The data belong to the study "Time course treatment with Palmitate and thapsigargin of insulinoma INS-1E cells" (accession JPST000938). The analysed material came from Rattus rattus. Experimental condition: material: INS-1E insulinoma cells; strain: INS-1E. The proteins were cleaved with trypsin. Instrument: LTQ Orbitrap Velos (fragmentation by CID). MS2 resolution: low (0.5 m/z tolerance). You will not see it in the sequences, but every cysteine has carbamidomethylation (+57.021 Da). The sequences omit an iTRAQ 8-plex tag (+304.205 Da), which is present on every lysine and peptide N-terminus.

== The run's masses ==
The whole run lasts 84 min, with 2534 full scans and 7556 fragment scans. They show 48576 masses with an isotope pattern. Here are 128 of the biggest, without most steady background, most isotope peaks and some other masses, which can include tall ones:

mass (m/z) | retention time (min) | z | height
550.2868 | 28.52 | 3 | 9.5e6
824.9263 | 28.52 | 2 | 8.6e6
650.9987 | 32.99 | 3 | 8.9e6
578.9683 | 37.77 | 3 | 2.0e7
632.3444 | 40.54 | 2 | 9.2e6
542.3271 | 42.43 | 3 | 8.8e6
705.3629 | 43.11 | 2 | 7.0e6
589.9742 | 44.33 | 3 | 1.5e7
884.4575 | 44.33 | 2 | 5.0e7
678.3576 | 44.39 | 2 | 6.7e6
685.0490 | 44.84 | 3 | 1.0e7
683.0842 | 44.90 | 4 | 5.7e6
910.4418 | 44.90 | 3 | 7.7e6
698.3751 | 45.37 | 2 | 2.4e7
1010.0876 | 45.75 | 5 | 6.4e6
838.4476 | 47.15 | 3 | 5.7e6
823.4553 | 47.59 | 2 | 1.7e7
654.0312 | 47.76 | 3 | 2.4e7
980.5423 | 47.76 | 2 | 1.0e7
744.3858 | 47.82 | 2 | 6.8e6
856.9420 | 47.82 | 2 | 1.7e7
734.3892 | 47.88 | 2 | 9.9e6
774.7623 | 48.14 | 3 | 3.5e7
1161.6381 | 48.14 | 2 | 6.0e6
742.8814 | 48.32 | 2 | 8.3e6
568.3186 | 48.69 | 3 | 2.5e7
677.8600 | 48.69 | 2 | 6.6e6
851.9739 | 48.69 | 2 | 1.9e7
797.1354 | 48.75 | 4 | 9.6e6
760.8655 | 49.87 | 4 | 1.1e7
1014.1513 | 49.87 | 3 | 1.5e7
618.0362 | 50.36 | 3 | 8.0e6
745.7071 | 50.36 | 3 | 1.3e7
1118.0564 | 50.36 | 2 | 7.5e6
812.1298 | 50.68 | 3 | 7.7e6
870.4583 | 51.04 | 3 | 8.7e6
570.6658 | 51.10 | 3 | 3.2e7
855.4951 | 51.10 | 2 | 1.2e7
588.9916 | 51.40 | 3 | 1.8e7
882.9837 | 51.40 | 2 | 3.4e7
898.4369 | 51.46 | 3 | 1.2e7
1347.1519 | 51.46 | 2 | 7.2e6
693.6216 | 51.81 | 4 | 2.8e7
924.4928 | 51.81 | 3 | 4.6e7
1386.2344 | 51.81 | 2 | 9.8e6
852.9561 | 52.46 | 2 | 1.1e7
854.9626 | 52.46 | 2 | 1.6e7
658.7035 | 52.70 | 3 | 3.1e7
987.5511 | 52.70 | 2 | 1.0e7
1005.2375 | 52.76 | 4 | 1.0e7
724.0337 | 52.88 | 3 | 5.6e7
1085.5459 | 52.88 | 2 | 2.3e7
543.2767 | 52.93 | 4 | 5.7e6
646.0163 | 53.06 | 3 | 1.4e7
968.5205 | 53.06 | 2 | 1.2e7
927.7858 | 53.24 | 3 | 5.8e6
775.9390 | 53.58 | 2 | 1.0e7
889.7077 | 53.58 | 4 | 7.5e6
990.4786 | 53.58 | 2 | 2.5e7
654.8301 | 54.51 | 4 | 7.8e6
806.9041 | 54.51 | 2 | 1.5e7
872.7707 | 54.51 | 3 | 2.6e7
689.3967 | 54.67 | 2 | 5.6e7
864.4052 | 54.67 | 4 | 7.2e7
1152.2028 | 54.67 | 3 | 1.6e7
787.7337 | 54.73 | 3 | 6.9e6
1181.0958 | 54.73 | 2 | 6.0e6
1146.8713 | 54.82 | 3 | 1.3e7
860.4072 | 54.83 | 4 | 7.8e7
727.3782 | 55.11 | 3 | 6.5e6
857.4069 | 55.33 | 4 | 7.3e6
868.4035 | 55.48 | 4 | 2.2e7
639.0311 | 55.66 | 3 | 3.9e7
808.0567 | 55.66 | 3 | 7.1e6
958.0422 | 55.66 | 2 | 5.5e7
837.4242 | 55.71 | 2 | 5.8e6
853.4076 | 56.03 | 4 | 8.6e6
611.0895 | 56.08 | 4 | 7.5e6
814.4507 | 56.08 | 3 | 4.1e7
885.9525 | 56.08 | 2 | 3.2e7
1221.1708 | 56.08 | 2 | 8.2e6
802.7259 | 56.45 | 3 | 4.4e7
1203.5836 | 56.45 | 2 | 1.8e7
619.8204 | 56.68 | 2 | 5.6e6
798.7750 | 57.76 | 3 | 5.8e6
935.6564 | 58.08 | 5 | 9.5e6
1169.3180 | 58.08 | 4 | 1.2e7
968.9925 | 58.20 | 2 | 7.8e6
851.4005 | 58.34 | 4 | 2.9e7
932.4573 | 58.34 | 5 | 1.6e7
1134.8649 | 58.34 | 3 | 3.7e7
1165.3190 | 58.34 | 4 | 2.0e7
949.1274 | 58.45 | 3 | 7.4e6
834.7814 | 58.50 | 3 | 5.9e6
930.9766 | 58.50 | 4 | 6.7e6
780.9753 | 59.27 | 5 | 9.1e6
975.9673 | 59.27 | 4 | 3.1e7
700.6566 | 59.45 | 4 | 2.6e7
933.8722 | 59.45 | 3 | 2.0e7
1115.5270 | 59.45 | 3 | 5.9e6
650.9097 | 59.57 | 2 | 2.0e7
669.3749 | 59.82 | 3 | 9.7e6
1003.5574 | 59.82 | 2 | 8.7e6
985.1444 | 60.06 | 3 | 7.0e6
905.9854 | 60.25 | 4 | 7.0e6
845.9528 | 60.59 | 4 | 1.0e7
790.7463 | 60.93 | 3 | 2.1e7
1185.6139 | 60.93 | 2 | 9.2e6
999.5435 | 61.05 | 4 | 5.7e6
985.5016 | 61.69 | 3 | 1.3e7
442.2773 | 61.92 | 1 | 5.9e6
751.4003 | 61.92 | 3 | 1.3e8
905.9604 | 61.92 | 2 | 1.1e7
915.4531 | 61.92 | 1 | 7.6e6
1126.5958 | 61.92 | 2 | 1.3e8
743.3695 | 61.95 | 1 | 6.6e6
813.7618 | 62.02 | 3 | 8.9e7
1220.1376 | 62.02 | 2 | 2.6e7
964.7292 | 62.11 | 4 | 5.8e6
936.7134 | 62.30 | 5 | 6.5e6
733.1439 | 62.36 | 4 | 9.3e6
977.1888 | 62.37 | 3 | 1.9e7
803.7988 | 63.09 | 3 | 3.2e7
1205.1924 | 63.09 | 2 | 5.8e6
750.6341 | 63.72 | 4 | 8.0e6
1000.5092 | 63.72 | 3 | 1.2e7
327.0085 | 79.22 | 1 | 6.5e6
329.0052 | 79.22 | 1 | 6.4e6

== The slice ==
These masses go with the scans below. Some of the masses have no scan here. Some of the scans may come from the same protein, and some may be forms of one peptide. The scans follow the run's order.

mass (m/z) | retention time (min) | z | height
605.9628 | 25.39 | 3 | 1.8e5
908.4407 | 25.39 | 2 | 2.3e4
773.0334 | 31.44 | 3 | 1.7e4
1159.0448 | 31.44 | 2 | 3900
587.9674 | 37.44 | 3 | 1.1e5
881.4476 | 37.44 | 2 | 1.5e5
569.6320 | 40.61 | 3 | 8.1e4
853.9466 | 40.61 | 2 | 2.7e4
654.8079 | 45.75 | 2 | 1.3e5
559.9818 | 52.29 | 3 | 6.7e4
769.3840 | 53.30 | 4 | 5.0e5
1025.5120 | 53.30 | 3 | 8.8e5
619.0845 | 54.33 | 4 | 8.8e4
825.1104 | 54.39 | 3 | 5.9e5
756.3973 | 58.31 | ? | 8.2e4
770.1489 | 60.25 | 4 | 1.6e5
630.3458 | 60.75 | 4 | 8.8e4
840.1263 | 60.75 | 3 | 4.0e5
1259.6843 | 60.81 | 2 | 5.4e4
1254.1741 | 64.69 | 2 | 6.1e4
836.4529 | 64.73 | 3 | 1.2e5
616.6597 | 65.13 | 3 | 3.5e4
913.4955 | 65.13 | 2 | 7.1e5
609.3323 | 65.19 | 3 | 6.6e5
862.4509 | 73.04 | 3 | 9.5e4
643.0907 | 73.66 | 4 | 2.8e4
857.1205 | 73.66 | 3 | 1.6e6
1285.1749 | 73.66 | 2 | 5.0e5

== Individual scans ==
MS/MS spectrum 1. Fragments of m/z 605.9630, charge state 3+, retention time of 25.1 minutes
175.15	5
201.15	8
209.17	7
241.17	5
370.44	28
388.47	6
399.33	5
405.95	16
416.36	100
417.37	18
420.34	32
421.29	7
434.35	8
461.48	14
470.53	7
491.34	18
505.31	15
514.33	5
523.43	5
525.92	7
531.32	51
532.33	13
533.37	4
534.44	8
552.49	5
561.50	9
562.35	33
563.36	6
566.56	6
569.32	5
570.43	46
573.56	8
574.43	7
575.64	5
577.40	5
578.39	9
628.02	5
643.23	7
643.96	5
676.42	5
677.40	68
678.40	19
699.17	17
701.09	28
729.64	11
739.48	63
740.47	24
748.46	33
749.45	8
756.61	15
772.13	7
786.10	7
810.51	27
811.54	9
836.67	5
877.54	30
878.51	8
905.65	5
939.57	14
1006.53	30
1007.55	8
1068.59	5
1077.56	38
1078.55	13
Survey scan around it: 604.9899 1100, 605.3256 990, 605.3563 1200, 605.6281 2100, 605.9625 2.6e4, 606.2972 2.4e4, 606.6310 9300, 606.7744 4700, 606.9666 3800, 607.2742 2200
Candidate peptides: {"DAADAEEAHADGLAR": "firm, 99%"}
Peak labels: y4 416.36, b4 677.40, y7 739.48, y5 531.32, y11++ 570.43, b8 1077.56, b5 748.46, b3 562.35, b1 420.34, b6 877.54, b7 1006.53, b11++ 701.09, y7++ 370.44, y8 810.51, y7 iso1 740.47, b4 iso1 678.40, b2 491.34, y4 iso1 417.37, y14++ 699.17, y8++ 405.95, y9 939.57, y9-H2O++ 461.48, y5 iso1 532.33, b8 iso1 1078.55, b12++ 729.64, y8 iso1 811.54, y11-H2O++ 561.50, b6 iso1 878.51, b5 iso1 749.45, b7 iso1 1007.55, a3 534.44, y9++ 470.53, b1 iso1 421.29, b13++ 786.10, y10-H2O++ 525.92, b3 iso1 563.36, y10 1068.59, y12++ 628.02, y1 175.15, y4-NH3 399.33, y5-NH3 514.33

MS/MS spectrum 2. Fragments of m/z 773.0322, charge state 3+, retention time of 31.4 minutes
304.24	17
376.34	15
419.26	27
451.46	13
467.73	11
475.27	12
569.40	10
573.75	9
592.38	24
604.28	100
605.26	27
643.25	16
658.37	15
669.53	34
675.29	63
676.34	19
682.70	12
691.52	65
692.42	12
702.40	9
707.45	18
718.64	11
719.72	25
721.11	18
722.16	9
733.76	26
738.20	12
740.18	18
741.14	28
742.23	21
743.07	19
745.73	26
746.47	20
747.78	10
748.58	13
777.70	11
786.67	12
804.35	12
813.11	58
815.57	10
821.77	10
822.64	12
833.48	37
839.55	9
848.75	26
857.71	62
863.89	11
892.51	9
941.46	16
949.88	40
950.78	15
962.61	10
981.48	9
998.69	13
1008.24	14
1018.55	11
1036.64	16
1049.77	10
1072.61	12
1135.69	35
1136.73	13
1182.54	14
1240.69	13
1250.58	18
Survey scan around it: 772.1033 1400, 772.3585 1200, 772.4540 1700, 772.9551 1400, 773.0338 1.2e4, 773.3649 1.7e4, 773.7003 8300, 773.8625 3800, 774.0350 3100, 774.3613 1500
Candidate peptides: {"SSIVSNGSVDSM(+15.99)SAAGQDER": "firm, 99%"}
Peak labels: y5 604.28, b4 691.52, y6 675.29, b15++ 857.71, b14-H2O++ 813.11, b17++ 949.88, y8 833.48, b9 1135.69, b11++ 669.53, y3 419.26, y5 iso1 605.26, b3 592.38, y7 746.47, y6 iso1 676.34, y2 304.24, b8 1036.64, y6-NH3 658.37, y11 1182.54, b18-H2O++ 998.69, b9 iso1 1136.73, b4 iso1 692.42, b13++ 786.67, b6 892.51

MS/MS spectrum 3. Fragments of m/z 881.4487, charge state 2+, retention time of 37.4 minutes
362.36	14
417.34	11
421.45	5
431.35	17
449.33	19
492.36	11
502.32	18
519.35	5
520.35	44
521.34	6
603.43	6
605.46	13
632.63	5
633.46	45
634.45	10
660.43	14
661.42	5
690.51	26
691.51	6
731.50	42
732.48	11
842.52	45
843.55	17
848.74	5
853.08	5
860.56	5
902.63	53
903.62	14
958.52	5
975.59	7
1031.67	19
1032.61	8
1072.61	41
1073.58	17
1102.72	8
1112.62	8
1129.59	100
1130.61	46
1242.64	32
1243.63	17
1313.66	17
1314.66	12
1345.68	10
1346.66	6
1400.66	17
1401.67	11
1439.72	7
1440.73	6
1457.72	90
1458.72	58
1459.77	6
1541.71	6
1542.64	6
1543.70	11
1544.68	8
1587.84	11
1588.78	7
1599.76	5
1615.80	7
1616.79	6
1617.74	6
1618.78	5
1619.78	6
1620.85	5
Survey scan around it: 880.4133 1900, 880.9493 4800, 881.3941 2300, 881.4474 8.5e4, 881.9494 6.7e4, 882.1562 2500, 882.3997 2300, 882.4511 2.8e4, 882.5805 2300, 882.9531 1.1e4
Candidate peptides: {"GSALGPDEAGGELER": "firm, 99%"}
Peak labels: y11 1129.59, b7 902.63, y11 iso1 1130.61, b4 633.46, b3 520.35, y7 731.50, y10 1072.61, y12 1242.64, b5 690.51, b8 1031.67, b2 449.33, b3-H2O 502.32, y14 1400.66, y10 iso1 1073.58, y13 1313.66, y12 iso1 1243.63, b2-H2O 431.35, b1 362.36, b7 iso1 903.62, y6 660.43, a4 605.46, y13 iso1 1314.66, y3 417.34, y7 iso1 732.48, a3 492.36, y14 iso1 1401.67, b14 1587.84, b12 1345.68, b4 iso1 634.45, b9 1102.72, b8 iso1 1032.61, y11-NH3 1112.62, b14 iso1 1588.78, y9 975.59, b12 iso1 1346.66, b3 iso1 521.34, y5 603.43, b5 iso1 691.51, y8 860.56, a2 421.45, y6 iso1 661.42, y9-NH3 958.52

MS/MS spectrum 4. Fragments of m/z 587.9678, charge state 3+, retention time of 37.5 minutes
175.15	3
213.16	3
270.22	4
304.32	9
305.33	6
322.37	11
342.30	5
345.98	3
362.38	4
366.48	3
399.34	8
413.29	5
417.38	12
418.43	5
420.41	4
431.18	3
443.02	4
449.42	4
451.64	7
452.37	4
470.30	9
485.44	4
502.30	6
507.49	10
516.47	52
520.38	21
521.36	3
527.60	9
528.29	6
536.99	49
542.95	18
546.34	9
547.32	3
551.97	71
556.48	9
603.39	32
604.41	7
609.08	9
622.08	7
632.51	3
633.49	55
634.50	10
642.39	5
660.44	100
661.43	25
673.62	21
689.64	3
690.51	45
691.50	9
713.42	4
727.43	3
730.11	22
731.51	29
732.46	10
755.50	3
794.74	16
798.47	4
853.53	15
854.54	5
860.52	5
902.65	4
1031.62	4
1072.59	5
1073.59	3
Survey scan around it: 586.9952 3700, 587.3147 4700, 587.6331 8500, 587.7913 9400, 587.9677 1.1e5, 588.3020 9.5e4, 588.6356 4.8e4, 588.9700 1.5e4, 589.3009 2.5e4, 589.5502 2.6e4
Same neutral mass as scan 3, at another charge and at about the same time. The peaks in common include that scan's b7, b8, y3, y5, y6, y7, y8 and y10.
Candidate peptides: {"GSALGPDEAGGELER": "firm, 99%"}
Peak labels: y6 660.44, b9++ 551.97, b4 633.49, b8++ 516.47, y10++ 536.99, b5 690.51, y5 603.39, y7 731.51, y6 iso1 661.43, b13++ 730.11, b12++ 673.62, b3 520.38, b9-H2O++ 542.95, b14++ 794.74, y3 417.38, b8-H2O++ 507.49, y7 iso1 732.46, b4 iso1 634.50, y4 546.34, b11++ 609.08, b5 iso1 691.50, y11-H2O++ 556.48, y2 304.32, y3-H2O 399.34, y12++ 622.08, y5 iso1 604.41, b3-H2O 502.30, y6-H2O 642.39, y8 860.52, y10 1072.59, b1 362.38, b7 902.65, b2 449.42, b8 1031.62, y7-H2O 713.42, y10 iso1 1073.59, b3 iso1 521.36, y1 175.15, y4 iso1 547.32, y7++ 366.48

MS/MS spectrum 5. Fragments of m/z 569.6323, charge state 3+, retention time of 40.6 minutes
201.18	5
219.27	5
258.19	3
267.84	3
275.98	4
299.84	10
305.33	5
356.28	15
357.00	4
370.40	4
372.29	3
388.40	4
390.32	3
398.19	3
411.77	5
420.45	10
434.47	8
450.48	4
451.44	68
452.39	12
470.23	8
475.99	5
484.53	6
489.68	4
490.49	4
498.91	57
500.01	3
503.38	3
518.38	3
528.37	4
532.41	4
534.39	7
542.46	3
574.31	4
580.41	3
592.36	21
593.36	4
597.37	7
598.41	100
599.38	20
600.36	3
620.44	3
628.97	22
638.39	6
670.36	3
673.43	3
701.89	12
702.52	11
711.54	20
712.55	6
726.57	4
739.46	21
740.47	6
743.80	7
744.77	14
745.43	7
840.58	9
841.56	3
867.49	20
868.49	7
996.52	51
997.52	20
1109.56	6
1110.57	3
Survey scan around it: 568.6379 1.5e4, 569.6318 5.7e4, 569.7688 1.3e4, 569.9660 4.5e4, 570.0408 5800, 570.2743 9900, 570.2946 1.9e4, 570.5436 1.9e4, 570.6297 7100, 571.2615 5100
Candidate peptides: {"DGDFQELM(+15.99)K": "firm, 99%"}
Peak labels: y2 598.41, y1 451.44, b6++ 498.91, b6 996.52, b8++ 628.97, b4 739.46, b3 592.36, y3 711.54, b6 iso1 997.52, y2 iso1 599.38, b5 867.49, y3++ 356.28, y1 iso1 452.39, b1 420.45, y2++ 299.84, y4 840.58, b5 iso1 868.49, b7 1109.56, b4 iso1 740.47, y3 iso1 712.55, b3 iso1 593.36, b4++ 370.40, y2-H2O 580.41, b7 iso1 1110.57, y4 iso1 841.56

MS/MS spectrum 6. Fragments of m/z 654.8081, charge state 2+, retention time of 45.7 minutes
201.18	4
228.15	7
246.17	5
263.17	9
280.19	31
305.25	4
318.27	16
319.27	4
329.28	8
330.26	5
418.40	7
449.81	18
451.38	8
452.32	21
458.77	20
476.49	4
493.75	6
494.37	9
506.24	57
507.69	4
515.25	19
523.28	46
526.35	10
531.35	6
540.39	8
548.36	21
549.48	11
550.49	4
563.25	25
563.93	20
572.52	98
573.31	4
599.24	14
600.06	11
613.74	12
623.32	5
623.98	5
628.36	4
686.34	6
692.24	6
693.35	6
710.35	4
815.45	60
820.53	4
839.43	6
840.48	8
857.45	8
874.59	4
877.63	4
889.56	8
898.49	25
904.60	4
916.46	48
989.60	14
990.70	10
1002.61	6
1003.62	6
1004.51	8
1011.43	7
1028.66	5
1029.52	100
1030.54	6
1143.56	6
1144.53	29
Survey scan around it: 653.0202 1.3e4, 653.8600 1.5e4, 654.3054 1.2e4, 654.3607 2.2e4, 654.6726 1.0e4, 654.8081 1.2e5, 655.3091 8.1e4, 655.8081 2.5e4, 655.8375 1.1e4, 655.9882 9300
Candidate peptides: {"M(+15.99)M(+15.99)SETLNF": "firm, 99%"}
Peak labels: b6 1029.52, b4 815.45, b5 916.46, y2 280.19, b5-H2O 898.49, b1 452.32, b2 599.24, y4 494.37, y2-NH3 263.17, y7-NH3 840.48, y7 857.45, b6-H2O 1011.43, b7 1143.56, b3 686.34, b6 iso1 1030.54, y7-H2O 839.43, y5 623.32, y6 710.35

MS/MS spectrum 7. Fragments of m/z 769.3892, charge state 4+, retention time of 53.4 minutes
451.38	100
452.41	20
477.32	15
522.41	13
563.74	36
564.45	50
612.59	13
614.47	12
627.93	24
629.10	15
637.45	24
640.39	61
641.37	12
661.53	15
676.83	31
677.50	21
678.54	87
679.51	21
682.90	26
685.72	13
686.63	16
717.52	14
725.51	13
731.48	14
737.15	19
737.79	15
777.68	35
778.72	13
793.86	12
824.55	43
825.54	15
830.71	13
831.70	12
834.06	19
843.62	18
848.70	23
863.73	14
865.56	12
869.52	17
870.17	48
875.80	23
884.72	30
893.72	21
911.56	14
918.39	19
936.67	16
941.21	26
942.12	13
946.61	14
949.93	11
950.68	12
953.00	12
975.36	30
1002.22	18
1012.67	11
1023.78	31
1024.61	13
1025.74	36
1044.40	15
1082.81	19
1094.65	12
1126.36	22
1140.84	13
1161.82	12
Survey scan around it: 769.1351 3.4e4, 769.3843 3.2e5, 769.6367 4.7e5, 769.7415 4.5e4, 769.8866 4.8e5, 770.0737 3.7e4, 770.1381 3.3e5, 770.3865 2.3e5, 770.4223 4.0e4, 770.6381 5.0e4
Candidate peptides: {"GDYIASNTDECTATLM(+15.99)YAVNLK": "firm, 99%"}
Peak labels: y1 451.38, y3 678.54, b3 640.39, y2 564.45, b5 824.55, y15++ 1025.74, y4 777.68, b16-H2O++ 1023.78, y14++ 975.36, y5 848.70, y17++ 1126.36, y3 iso1 679.51, y1 iso1 452.41, y16++ 1082.81, y3-NH3 661.53, b2 477.32, b5 iso1 825.54, b6 911.56, y4 iso1 778.72, a4 725.51, y18++ 1161.82, b3 iso1 641.37

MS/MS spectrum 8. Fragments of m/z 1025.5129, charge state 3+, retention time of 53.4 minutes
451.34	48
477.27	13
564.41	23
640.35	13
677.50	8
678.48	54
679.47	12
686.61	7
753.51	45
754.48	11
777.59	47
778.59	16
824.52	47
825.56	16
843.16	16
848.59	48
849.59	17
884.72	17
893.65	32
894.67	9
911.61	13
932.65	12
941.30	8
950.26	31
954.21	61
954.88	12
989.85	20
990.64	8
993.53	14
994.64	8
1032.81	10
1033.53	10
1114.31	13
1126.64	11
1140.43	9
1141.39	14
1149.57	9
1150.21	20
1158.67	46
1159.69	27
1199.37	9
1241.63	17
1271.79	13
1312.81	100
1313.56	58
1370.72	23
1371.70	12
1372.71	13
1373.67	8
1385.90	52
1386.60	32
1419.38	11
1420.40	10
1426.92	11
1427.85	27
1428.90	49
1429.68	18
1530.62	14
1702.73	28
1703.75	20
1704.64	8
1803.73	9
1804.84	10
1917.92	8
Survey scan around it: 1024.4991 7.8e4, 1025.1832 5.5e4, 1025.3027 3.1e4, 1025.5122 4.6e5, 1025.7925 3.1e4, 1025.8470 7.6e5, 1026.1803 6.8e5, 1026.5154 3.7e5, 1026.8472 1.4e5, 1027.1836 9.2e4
The same neutral mass as scan 7, at another charge and at about the same time. The peaks in common include scan 7's b3, b5, b6, y1, y2, y3, y4 and y5.
Candidate peptides: {"GDYIASNTDECTATLM(+15.99)YAVNLK": "firm, 99%"}
Peak labels: b21++ 1312.81, y3 678.48, y5 848.59, y1 451.34, y4 777.59, b5 824.52, y7 1158.67, b4 753.51, b14-H2O++ 893.65, b15-H2O++ 950.26, b13 1702.73, y7 iso1 1159.69, b10 1370.72, y2 564.41, b13 iso1 1703.75, y5 iso1 849.59, b9 1241.63, y4 iso1 778.59, b13-H2O++ 843.16, b5 iso1 825.56, b11 1530.62, y9 1372.71, b17++ 1114.31, b6 911.61, b2 477.27, y8 1271.79, b3 640.35, y3 iso1 679.47, b10 iso1 1371.70, b8 1126.64, y10-NH3 1426.92, b4 iso1 754.48, b14 iso1 1804.84, b16++ 1032.81, b18++ 1149.57, b14 1803.73, b19++ 1199.37, y9 iso1 1373.67

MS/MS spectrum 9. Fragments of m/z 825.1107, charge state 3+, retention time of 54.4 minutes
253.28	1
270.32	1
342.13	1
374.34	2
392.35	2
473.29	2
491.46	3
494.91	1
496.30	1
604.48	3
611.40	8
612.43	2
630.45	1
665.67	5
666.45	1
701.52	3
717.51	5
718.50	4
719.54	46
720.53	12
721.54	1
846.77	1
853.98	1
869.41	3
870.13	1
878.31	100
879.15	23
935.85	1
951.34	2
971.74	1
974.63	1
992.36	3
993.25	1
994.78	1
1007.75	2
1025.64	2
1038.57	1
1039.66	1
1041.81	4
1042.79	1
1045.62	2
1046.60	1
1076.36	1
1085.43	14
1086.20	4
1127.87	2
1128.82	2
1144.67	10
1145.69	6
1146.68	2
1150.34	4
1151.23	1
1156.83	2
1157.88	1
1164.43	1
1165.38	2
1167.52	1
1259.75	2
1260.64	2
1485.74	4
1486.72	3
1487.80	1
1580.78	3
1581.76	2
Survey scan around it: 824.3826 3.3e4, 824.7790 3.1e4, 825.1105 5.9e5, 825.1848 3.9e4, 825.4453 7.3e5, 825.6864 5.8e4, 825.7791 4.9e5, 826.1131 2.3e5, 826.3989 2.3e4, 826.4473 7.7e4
Candidate peptides: {"SVIDLRPEDVAQESGILGDR": "firm, 99%"}
Peak labels: y16++ 878.31, b4 719.54, b4 iso1 720.53, y11 1144.67, y11 iso1 1145.69, y7 717.51, b9++ 665.67, y14 1485.74, b19++ 1150.34, y19++ 1041.81, b3 604.48, b2 491.46, b4-H2O 701.52, y14 iso1 1486.72, y18++ 992.36, y10 1045.62, y10 iso1 1046.60

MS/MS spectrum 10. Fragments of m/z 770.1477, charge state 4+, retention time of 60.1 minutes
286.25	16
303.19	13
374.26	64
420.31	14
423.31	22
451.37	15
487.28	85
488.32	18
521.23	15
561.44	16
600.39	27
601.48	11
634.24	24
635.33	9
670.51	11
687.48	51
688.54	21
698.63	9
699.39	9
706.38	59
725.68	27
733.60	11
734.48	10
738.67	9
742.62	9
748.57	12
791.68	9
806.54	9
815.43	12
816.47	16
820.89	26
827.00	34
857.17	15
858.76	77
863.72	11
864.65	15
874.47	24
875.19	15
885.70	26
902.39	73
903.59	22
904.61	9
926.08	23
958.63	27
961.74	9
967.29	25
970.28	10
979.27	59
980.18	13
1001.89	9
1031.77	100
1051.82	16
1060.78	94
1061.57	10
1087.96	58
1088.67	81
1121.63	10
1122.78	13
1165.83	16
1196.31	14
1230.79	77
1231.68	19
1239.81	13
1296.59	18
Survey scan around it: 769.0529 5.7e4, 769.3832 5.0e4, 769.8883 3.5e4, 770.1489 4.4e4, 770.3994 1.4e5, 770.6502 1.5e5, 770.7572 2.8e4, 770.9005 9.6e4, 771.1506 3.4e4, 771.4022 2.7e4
Candidate peptides: {"DTINPLYDETFRYEISESLLAQR": "firm, 99%"}
Peak labels: b14++ 1031.77, y17++ 1060.78, y4 487.28, b18-H2O++ 1230.79, y3 374.26, y16++ 979.27, b15++ 1087.96, y6 687.48, y5 600.39, b6 958.63, b12++ 885.70, b13++ 967.29, y6 iso1 688.54, y4 iso1 488.32, y19++ 1165.83, y7 816.47, b2 521.23, y14++ 857.17, b17++ 1196.31, b1 420.31, b18++ 1239.81, b16-H2O++ 1122.78, y2 303.19, b4 748.57, y5 iso1 601.48, b7 1121.63, y13++ 806.54

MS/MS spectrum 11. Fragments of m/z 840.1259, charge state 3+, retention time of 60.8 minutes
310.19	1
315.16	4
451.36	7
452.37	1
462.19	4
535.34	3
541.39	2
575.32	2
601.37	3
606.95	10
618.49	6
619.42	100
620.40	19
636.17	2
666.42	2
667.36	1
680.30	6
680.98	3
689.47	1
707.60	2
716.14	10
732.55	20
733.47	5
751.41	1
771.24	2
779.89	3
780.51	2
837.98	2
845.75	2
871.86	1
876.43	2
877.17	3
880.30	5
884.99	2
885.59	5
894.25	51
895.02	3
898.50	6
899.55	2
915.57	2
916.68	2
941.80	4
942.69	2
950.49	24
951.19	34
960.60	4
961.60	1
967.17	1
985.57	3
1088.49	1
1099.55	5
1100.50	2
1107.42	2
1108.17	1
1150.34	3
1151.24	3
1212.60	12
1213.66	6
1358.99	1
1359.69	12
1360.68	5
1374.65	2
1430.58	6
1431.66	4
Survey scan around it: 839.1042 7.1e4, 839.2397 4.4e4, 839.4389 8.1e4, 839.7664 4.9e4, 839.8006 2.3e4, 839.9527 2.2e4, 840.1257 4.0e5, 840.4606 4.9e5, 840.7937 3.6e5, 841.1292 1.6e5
Candidate peptides: {"TETDFSNLFAQDLLPAK": "firm, 99%"}
Peak labels: y3 619.42, b13++ 894.25, b14++ 950.49, y4 732.55, y3 iso1 620.40, b8 1212.60, b9 1359.69, b10++ 716.14, b8++ 606.95, y1 451.36, b10 1430.58, b8 iso1 1213.66, b5 898.50, b9++ 680.30, b7 1099.55, b9 iso1 1360.68, b10 iso1 1431.66, y6 960.60, b11++ 779.89, b6 985.57, b2 535.34, y3-H2O 601.37, b5 iso1 899.55, b7 iso1 1100.50, b4 751.41, y1 iso1 452.37, y6 iso1 961.60

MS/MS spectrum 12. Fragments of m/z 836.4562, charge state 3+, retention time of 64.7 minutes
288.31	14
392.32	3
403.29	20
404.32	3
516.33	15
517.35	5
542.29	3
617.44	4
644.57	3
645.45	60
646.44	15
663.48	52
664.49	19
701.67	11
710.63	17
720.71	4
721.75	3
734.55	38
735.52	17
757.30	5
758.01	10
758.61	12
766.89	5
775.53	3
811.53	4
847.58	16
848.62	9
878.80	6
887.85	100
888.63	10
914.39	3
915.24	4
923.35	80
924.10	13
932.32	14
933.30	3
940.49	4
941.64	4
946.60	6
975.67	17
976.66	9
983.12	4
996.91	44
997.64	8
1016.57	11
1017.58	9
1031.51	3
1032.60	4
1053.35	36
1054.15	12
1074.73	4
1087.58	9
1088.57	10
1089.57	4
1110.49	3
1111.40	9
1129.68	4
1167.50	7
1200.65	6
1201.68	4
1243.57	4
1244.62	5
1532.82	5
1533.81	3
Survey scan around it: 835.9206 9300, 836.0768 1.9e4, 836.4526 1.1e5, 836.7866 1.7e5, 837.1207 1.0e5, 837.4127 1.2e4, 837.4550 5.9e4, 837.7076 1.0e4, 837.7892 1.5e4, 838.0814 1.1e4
Candidate peptides: {"SGPVPGFQEDTLQLAFIDLR": "good, 90%"}
Peak labels: b14++ 887.85, b15++ 923.35, b4 645.45, y5 663.48, b16++ 996.91, y6 734.55, b17++ 1053.35, y3 403.29, y5 iso1 664.49, y6 iso1 735.52, b11++ 710.63, y8 975.67, y7 847.58, y4 516.33, y16++ 932.32, y2 288.31, b11-H2O++ 701.67, b12-H2O++ 758.01, y8 iso1 976.66, y7 iso1 848.62, b7 946.60, b12++ 766.89, b12 1532.82, y4 iso1 517.35, b8 1074.73, a4 617.44, b12 iso1 1533.81, y3 iso1 404.32, b1 392.32

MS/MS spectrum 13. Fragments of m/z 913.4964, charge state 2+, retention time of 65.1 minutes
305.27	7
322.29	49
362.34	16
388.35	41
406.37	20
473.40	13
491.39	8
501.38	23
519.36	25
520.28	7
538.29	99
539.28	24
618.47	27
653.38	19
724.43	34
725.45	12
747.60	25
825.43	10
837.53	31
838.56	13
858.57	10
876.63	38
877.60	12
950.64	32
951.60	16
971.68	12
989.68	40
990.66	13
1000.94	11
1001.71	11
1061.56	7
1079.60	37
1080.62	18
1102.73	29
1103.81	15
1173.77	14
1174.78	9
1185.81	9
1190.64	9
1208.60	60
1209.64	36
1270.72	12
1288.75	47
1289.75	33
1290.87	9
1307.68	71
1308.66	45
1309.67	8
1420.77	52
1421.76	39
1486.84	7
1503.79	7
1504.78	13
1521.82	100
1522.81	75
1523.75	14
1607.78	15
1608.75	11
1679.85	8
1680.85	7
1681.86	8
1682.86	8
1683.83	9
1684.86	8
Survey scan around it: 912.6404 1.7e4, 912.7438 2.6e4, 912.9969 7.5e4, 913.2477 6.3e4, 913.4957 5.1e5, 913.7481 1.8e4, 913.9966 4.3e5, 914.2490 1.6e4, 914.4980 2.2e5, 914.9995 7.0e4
Candidate peptides: {"TIVEELLADSEFR": "firm, 99%"}
Peak labels: y4 538.29, y11 1307.68, y10 1208.60, y12 1420.77, y2 322.29, b9 1288.75, y11 iso1 1308.66, b6 989.68, y12 iso1 1421.76, b5 876.63, y9 1079.60, y10 iso1 1209.64, y6 724.43, b9 iso1 1289.75, y8 950.64, y7 837.53, b7 1102.73, b3 618.47, b4 747.60, b2 519.36, y4 iso1 539.28, b2-H2O 501.38, b1 406.37, y5 653.38, y9 iso1 1080.62, y8 iso1 951.60, b7 iso1 1103.81, b8 1173.77, b11 1504.78, b6 iso1 990.66, y7 iso1 838.56, b9-H2O 1270.72, y6 iso1 725.45, b6-H2O 971.68, b5 iso1 877.60, b5-H2O 858.57, b8 iso1 1174.78, y10-H2O 1190.64, a2 491.39, y9-H2O 1061.56, b11-H2O 1486.84, y2-NH3 305.27

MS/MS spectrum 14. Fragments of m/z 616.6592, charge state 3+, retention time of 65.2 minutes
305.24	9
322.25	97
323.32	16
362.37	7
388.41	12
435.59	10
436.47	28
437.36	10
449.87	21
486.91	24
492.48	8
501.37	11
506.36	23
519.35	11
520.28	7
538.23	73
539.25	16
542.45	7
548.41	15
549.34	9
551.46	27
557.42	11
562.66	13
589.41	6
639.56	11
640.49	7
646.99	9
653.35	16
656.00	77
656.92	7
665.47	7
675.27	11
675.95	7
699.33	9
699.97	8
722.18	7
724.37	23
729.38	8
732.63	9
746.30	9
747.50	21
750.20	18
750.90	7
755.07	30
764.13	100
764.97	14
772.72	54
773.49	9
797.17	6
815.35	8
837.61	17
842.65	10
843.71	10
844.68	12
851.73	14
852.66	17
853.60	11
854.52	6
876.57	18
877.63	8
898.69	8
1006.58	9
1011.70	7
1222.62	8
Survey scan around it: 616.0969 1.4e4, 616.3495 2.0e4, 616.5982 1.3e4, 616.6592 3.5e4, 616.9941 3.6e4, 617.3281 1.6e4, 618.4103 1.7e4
Relative to scan 13, this peptide measures about 21.98 Da heavier. Recurring here: that scan's b2, b4, y2, y4, y5 and y6. Moved by the same mass: scan 13's b5 to 898.69, b6 to 1011.70.
Candidate peptides: {"TIVEELLADSEFR plus a sodium ion in place of a proton (+21.982 Da), site not determined": "good, 90%"}
Peak labels: b11++ 764.13, y2 322.25, b9++ 656.00, y4 538.23, b11-H2O++ 755.07, y9++ 551.46, b6++ 506.36, y6 724.37, b4 747.50, b12++ 837.61, y4 iso1 539.25, y5 653.35, b2-H2O 501.37, b2 519.35, b10++ 699.33, y2-NH3 305.24, b9-H2O++ 646.99, b5 898.69, y12++ 722.18, b6 1011.70, y9-H2O++ 542.45, y11++ 665.47, b8-H2O++ 589.41

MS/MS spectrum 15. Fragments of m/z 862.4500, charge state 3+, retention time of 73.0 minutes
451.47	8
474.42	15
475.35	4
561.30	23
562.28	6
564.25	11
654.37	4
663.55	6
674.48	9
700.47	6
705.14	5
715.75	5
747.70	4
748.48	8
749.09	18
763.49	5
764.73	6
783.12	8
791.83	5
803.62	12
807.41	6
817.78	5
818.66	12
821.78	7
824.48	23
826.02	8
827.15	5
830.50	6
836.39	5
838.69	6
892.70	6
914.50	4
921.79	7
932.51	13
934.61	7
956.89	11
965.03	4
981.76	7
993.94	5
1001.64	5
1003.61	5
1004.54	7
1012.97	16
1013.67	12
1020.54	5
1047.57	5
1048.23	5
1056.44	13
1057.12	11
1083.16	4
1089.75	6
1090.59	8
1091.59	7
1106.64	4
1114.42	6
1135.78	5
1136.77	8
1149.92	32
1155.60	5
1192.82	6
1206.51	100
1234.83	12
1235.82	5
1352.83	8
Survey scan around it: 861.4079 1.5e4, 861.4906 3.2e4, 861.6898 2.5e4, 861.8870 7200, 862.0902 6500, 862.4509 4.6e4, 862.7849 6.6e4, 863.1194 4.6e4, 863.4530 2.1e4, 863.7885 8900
Candidate peptides: unknown

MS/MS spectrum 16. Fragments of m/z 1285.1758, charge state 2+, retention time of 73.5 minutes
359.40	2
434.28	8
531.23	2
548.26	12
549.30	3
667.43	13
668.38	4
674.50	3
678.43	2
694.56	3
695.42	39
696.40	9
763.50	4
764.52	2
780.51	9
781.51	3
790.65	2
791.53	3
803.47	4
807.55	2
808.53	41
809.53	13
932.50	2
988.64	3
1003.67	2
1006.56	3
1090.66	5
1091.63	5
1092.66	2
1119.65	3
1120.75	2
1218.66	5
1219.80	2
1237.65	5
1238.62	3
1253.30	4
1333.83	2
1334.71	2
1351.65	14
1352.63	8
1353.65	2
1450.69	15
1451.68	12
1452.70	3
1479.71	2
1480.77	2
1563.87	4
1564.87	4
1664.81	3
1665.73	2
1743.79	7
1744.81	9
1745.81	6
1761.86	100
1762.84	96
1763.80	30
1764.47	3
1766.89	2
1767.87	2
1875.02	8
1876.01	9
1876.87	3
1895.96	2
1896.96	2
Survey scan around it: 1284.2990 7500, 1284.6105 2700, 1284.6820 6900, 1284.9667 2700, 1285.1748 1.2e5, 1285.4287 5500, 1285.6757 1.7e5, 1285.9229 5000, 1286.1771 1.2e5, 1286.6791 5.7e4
Candidate peptides: {"ENFIPTIVNFSAEEISDAIR": "firm, 99%"}
Peak labels: y16 1761.86, y16 iso1 1762.84, b4 808.53, b3 695.42, y13 1450.69, y12 1351.65, b4 iso1 809.53, a3 667.43, b2 548.26, y13 iso1 1451.68, a4 780.51, y16-NH3 1744.81, y17 iso1 1876.01, b3 iso1 696.40, y17 1875.02, y12 iso1 1352.63, b1 434.28, y16-NH3 iso1 1745.81, y11 1237.65, b8 1218.66, a7 1091.63, y10 1090.66, y7 803.47, y14 iso1 1564.87, y14 1563.87, b7 1119.65, b4-NH3 791.53, y11 iso1 1238.62, y15 1664.81, b6-H2O 988.64, y6 674.50, b2 iso1 549.30, b6 1006.56, b10 iso1 1480.77, b13 1766.89, b8 iso1 1219.80, y12-NH3 1334.71, y9 1003.67, b10 1479.71, b14 iso1 1896.96, b7 iso1 1120.75, y8 932.50, b13 iso1 1767.87, b2-NH3 531.23, y15 iso1 1665.73, b3-NH3 678.43, b14 1895.96

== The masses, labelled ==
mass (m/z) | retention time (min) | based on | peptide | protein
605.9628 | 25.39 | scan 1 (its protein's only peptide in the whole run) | DAADAEEAHADGLAR | Pja1 (rests on one peptide)
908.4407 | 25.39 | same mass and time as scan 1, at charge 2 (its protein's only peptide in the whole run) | DAADAEEAHADGLAR | Pja1 (rests on one peptide)
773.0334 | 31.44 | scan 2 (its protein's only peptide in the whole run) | SSIVSNGSVDSM(+15.99)SAAGQDER | Rapgef6 (rests on one peptide)
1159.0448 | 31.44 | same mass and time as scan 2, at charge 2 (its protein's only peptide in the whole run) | SSIVSNGSVDSM(+15.99)SAAGQDER | Rapgef6 (rests on one peptide)
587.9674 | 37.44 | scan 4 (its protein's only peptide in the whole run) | GSALGPDEAGGELER | RCG54528 (A6JB13) (rests on one peptide)
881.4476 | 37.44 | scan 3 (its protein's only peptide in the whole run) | GSALGPDEAGGELER | RCG54528 (A6JB13) (rests on one peptide)
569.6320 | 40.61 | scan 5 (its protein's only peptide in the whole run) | DGDFQELM(+15.99)K | Med4 (rests on one peptide)
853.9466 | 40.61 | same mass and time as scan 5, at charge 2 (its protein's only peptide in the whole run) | DGDFQELM(+15.99)K | Med4 (rests on one peptide)
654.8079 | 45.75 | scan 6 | M(+15.99)M(+15.99)SETLNF | Cpe
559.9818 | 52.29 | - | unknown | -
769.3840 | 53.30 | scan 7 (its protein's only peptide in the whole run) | GDYIASNTDECTATLM(+15.99)YAVNLK | Elapor1 (rests on one peptide)
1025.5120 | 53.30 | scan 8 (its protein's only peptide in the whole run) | GDYIASNTDECTATLM(+15.99)YAVNLK | Elapor1 (rests on one peptide)
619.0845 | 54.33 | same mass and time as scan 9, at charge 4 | SVIDLRPEDVAQESGILGDR | Sytl4
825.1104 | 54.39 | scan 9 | SVIDLRPEDVAQESGILGDR | Sytl4
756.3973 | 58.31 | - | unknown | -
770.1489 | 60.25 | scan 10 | DTINPLYDETFRYEISESLLAQR | Sytl4
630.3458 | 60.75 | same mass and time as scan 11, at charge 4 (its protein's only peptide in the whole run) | TETDFSNLFAQDLLPAK | Gad1 (rests on one peptide)
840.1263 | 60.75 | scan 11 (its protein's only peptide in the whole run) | TETDFSNLFAQDLLPAK | Gad1 (rests on one peptide)
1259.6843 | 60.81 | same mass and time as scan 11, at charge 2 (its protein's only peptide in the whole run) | TETDFSNLFAQDLLPAK | Gad1 (rests on one peptide)
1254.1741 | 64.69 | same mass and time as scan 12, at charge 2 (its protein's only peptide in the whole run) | SGPVPGFQEDTLQLAFIDLR | Exoc6b (rests on one peptide)
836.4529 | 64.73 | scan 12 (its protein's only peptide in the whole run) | SGPVPGFQEDTLQLAFIDLR | Exoc6b (rests on one peptide)
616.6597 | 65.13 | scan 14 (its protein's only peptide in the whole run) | TIVEELLADSEFR with a sodium ion in place of a proton (+21.982 Da) (unlocalised) | Dnttip2 (rests on one peptide)
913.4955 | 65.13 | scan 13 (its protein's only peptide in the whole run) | TIVEELLADSEFR | Dnttip2 (rests on one peptide)
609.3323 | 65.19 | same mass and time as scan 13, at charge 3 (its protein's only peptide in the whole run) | TIVEELLADSEFR | Dnttip2 (rests on one peptide)
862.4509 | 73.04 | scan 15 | unknown | -
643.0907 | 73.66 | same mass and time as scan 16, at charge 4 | ENFIPTIVNFSAEEISDAIR | Dync1h1
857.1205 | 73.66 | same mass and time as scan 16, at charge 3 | ENFIPTIVNFSAEEISDAIR | Dync1h1
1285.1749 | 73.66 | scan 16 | ENFIPTIVNFSAEEISDAIR | Dync1h1

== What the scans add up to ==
- Scans 9 and 10: 2 peptides of Synaptotagmin-like protein 4 (Sytl4, Q8VHQ7, Rattus norvegicus). These scans cover residues 274-293 and 419-441 of its 672 residues.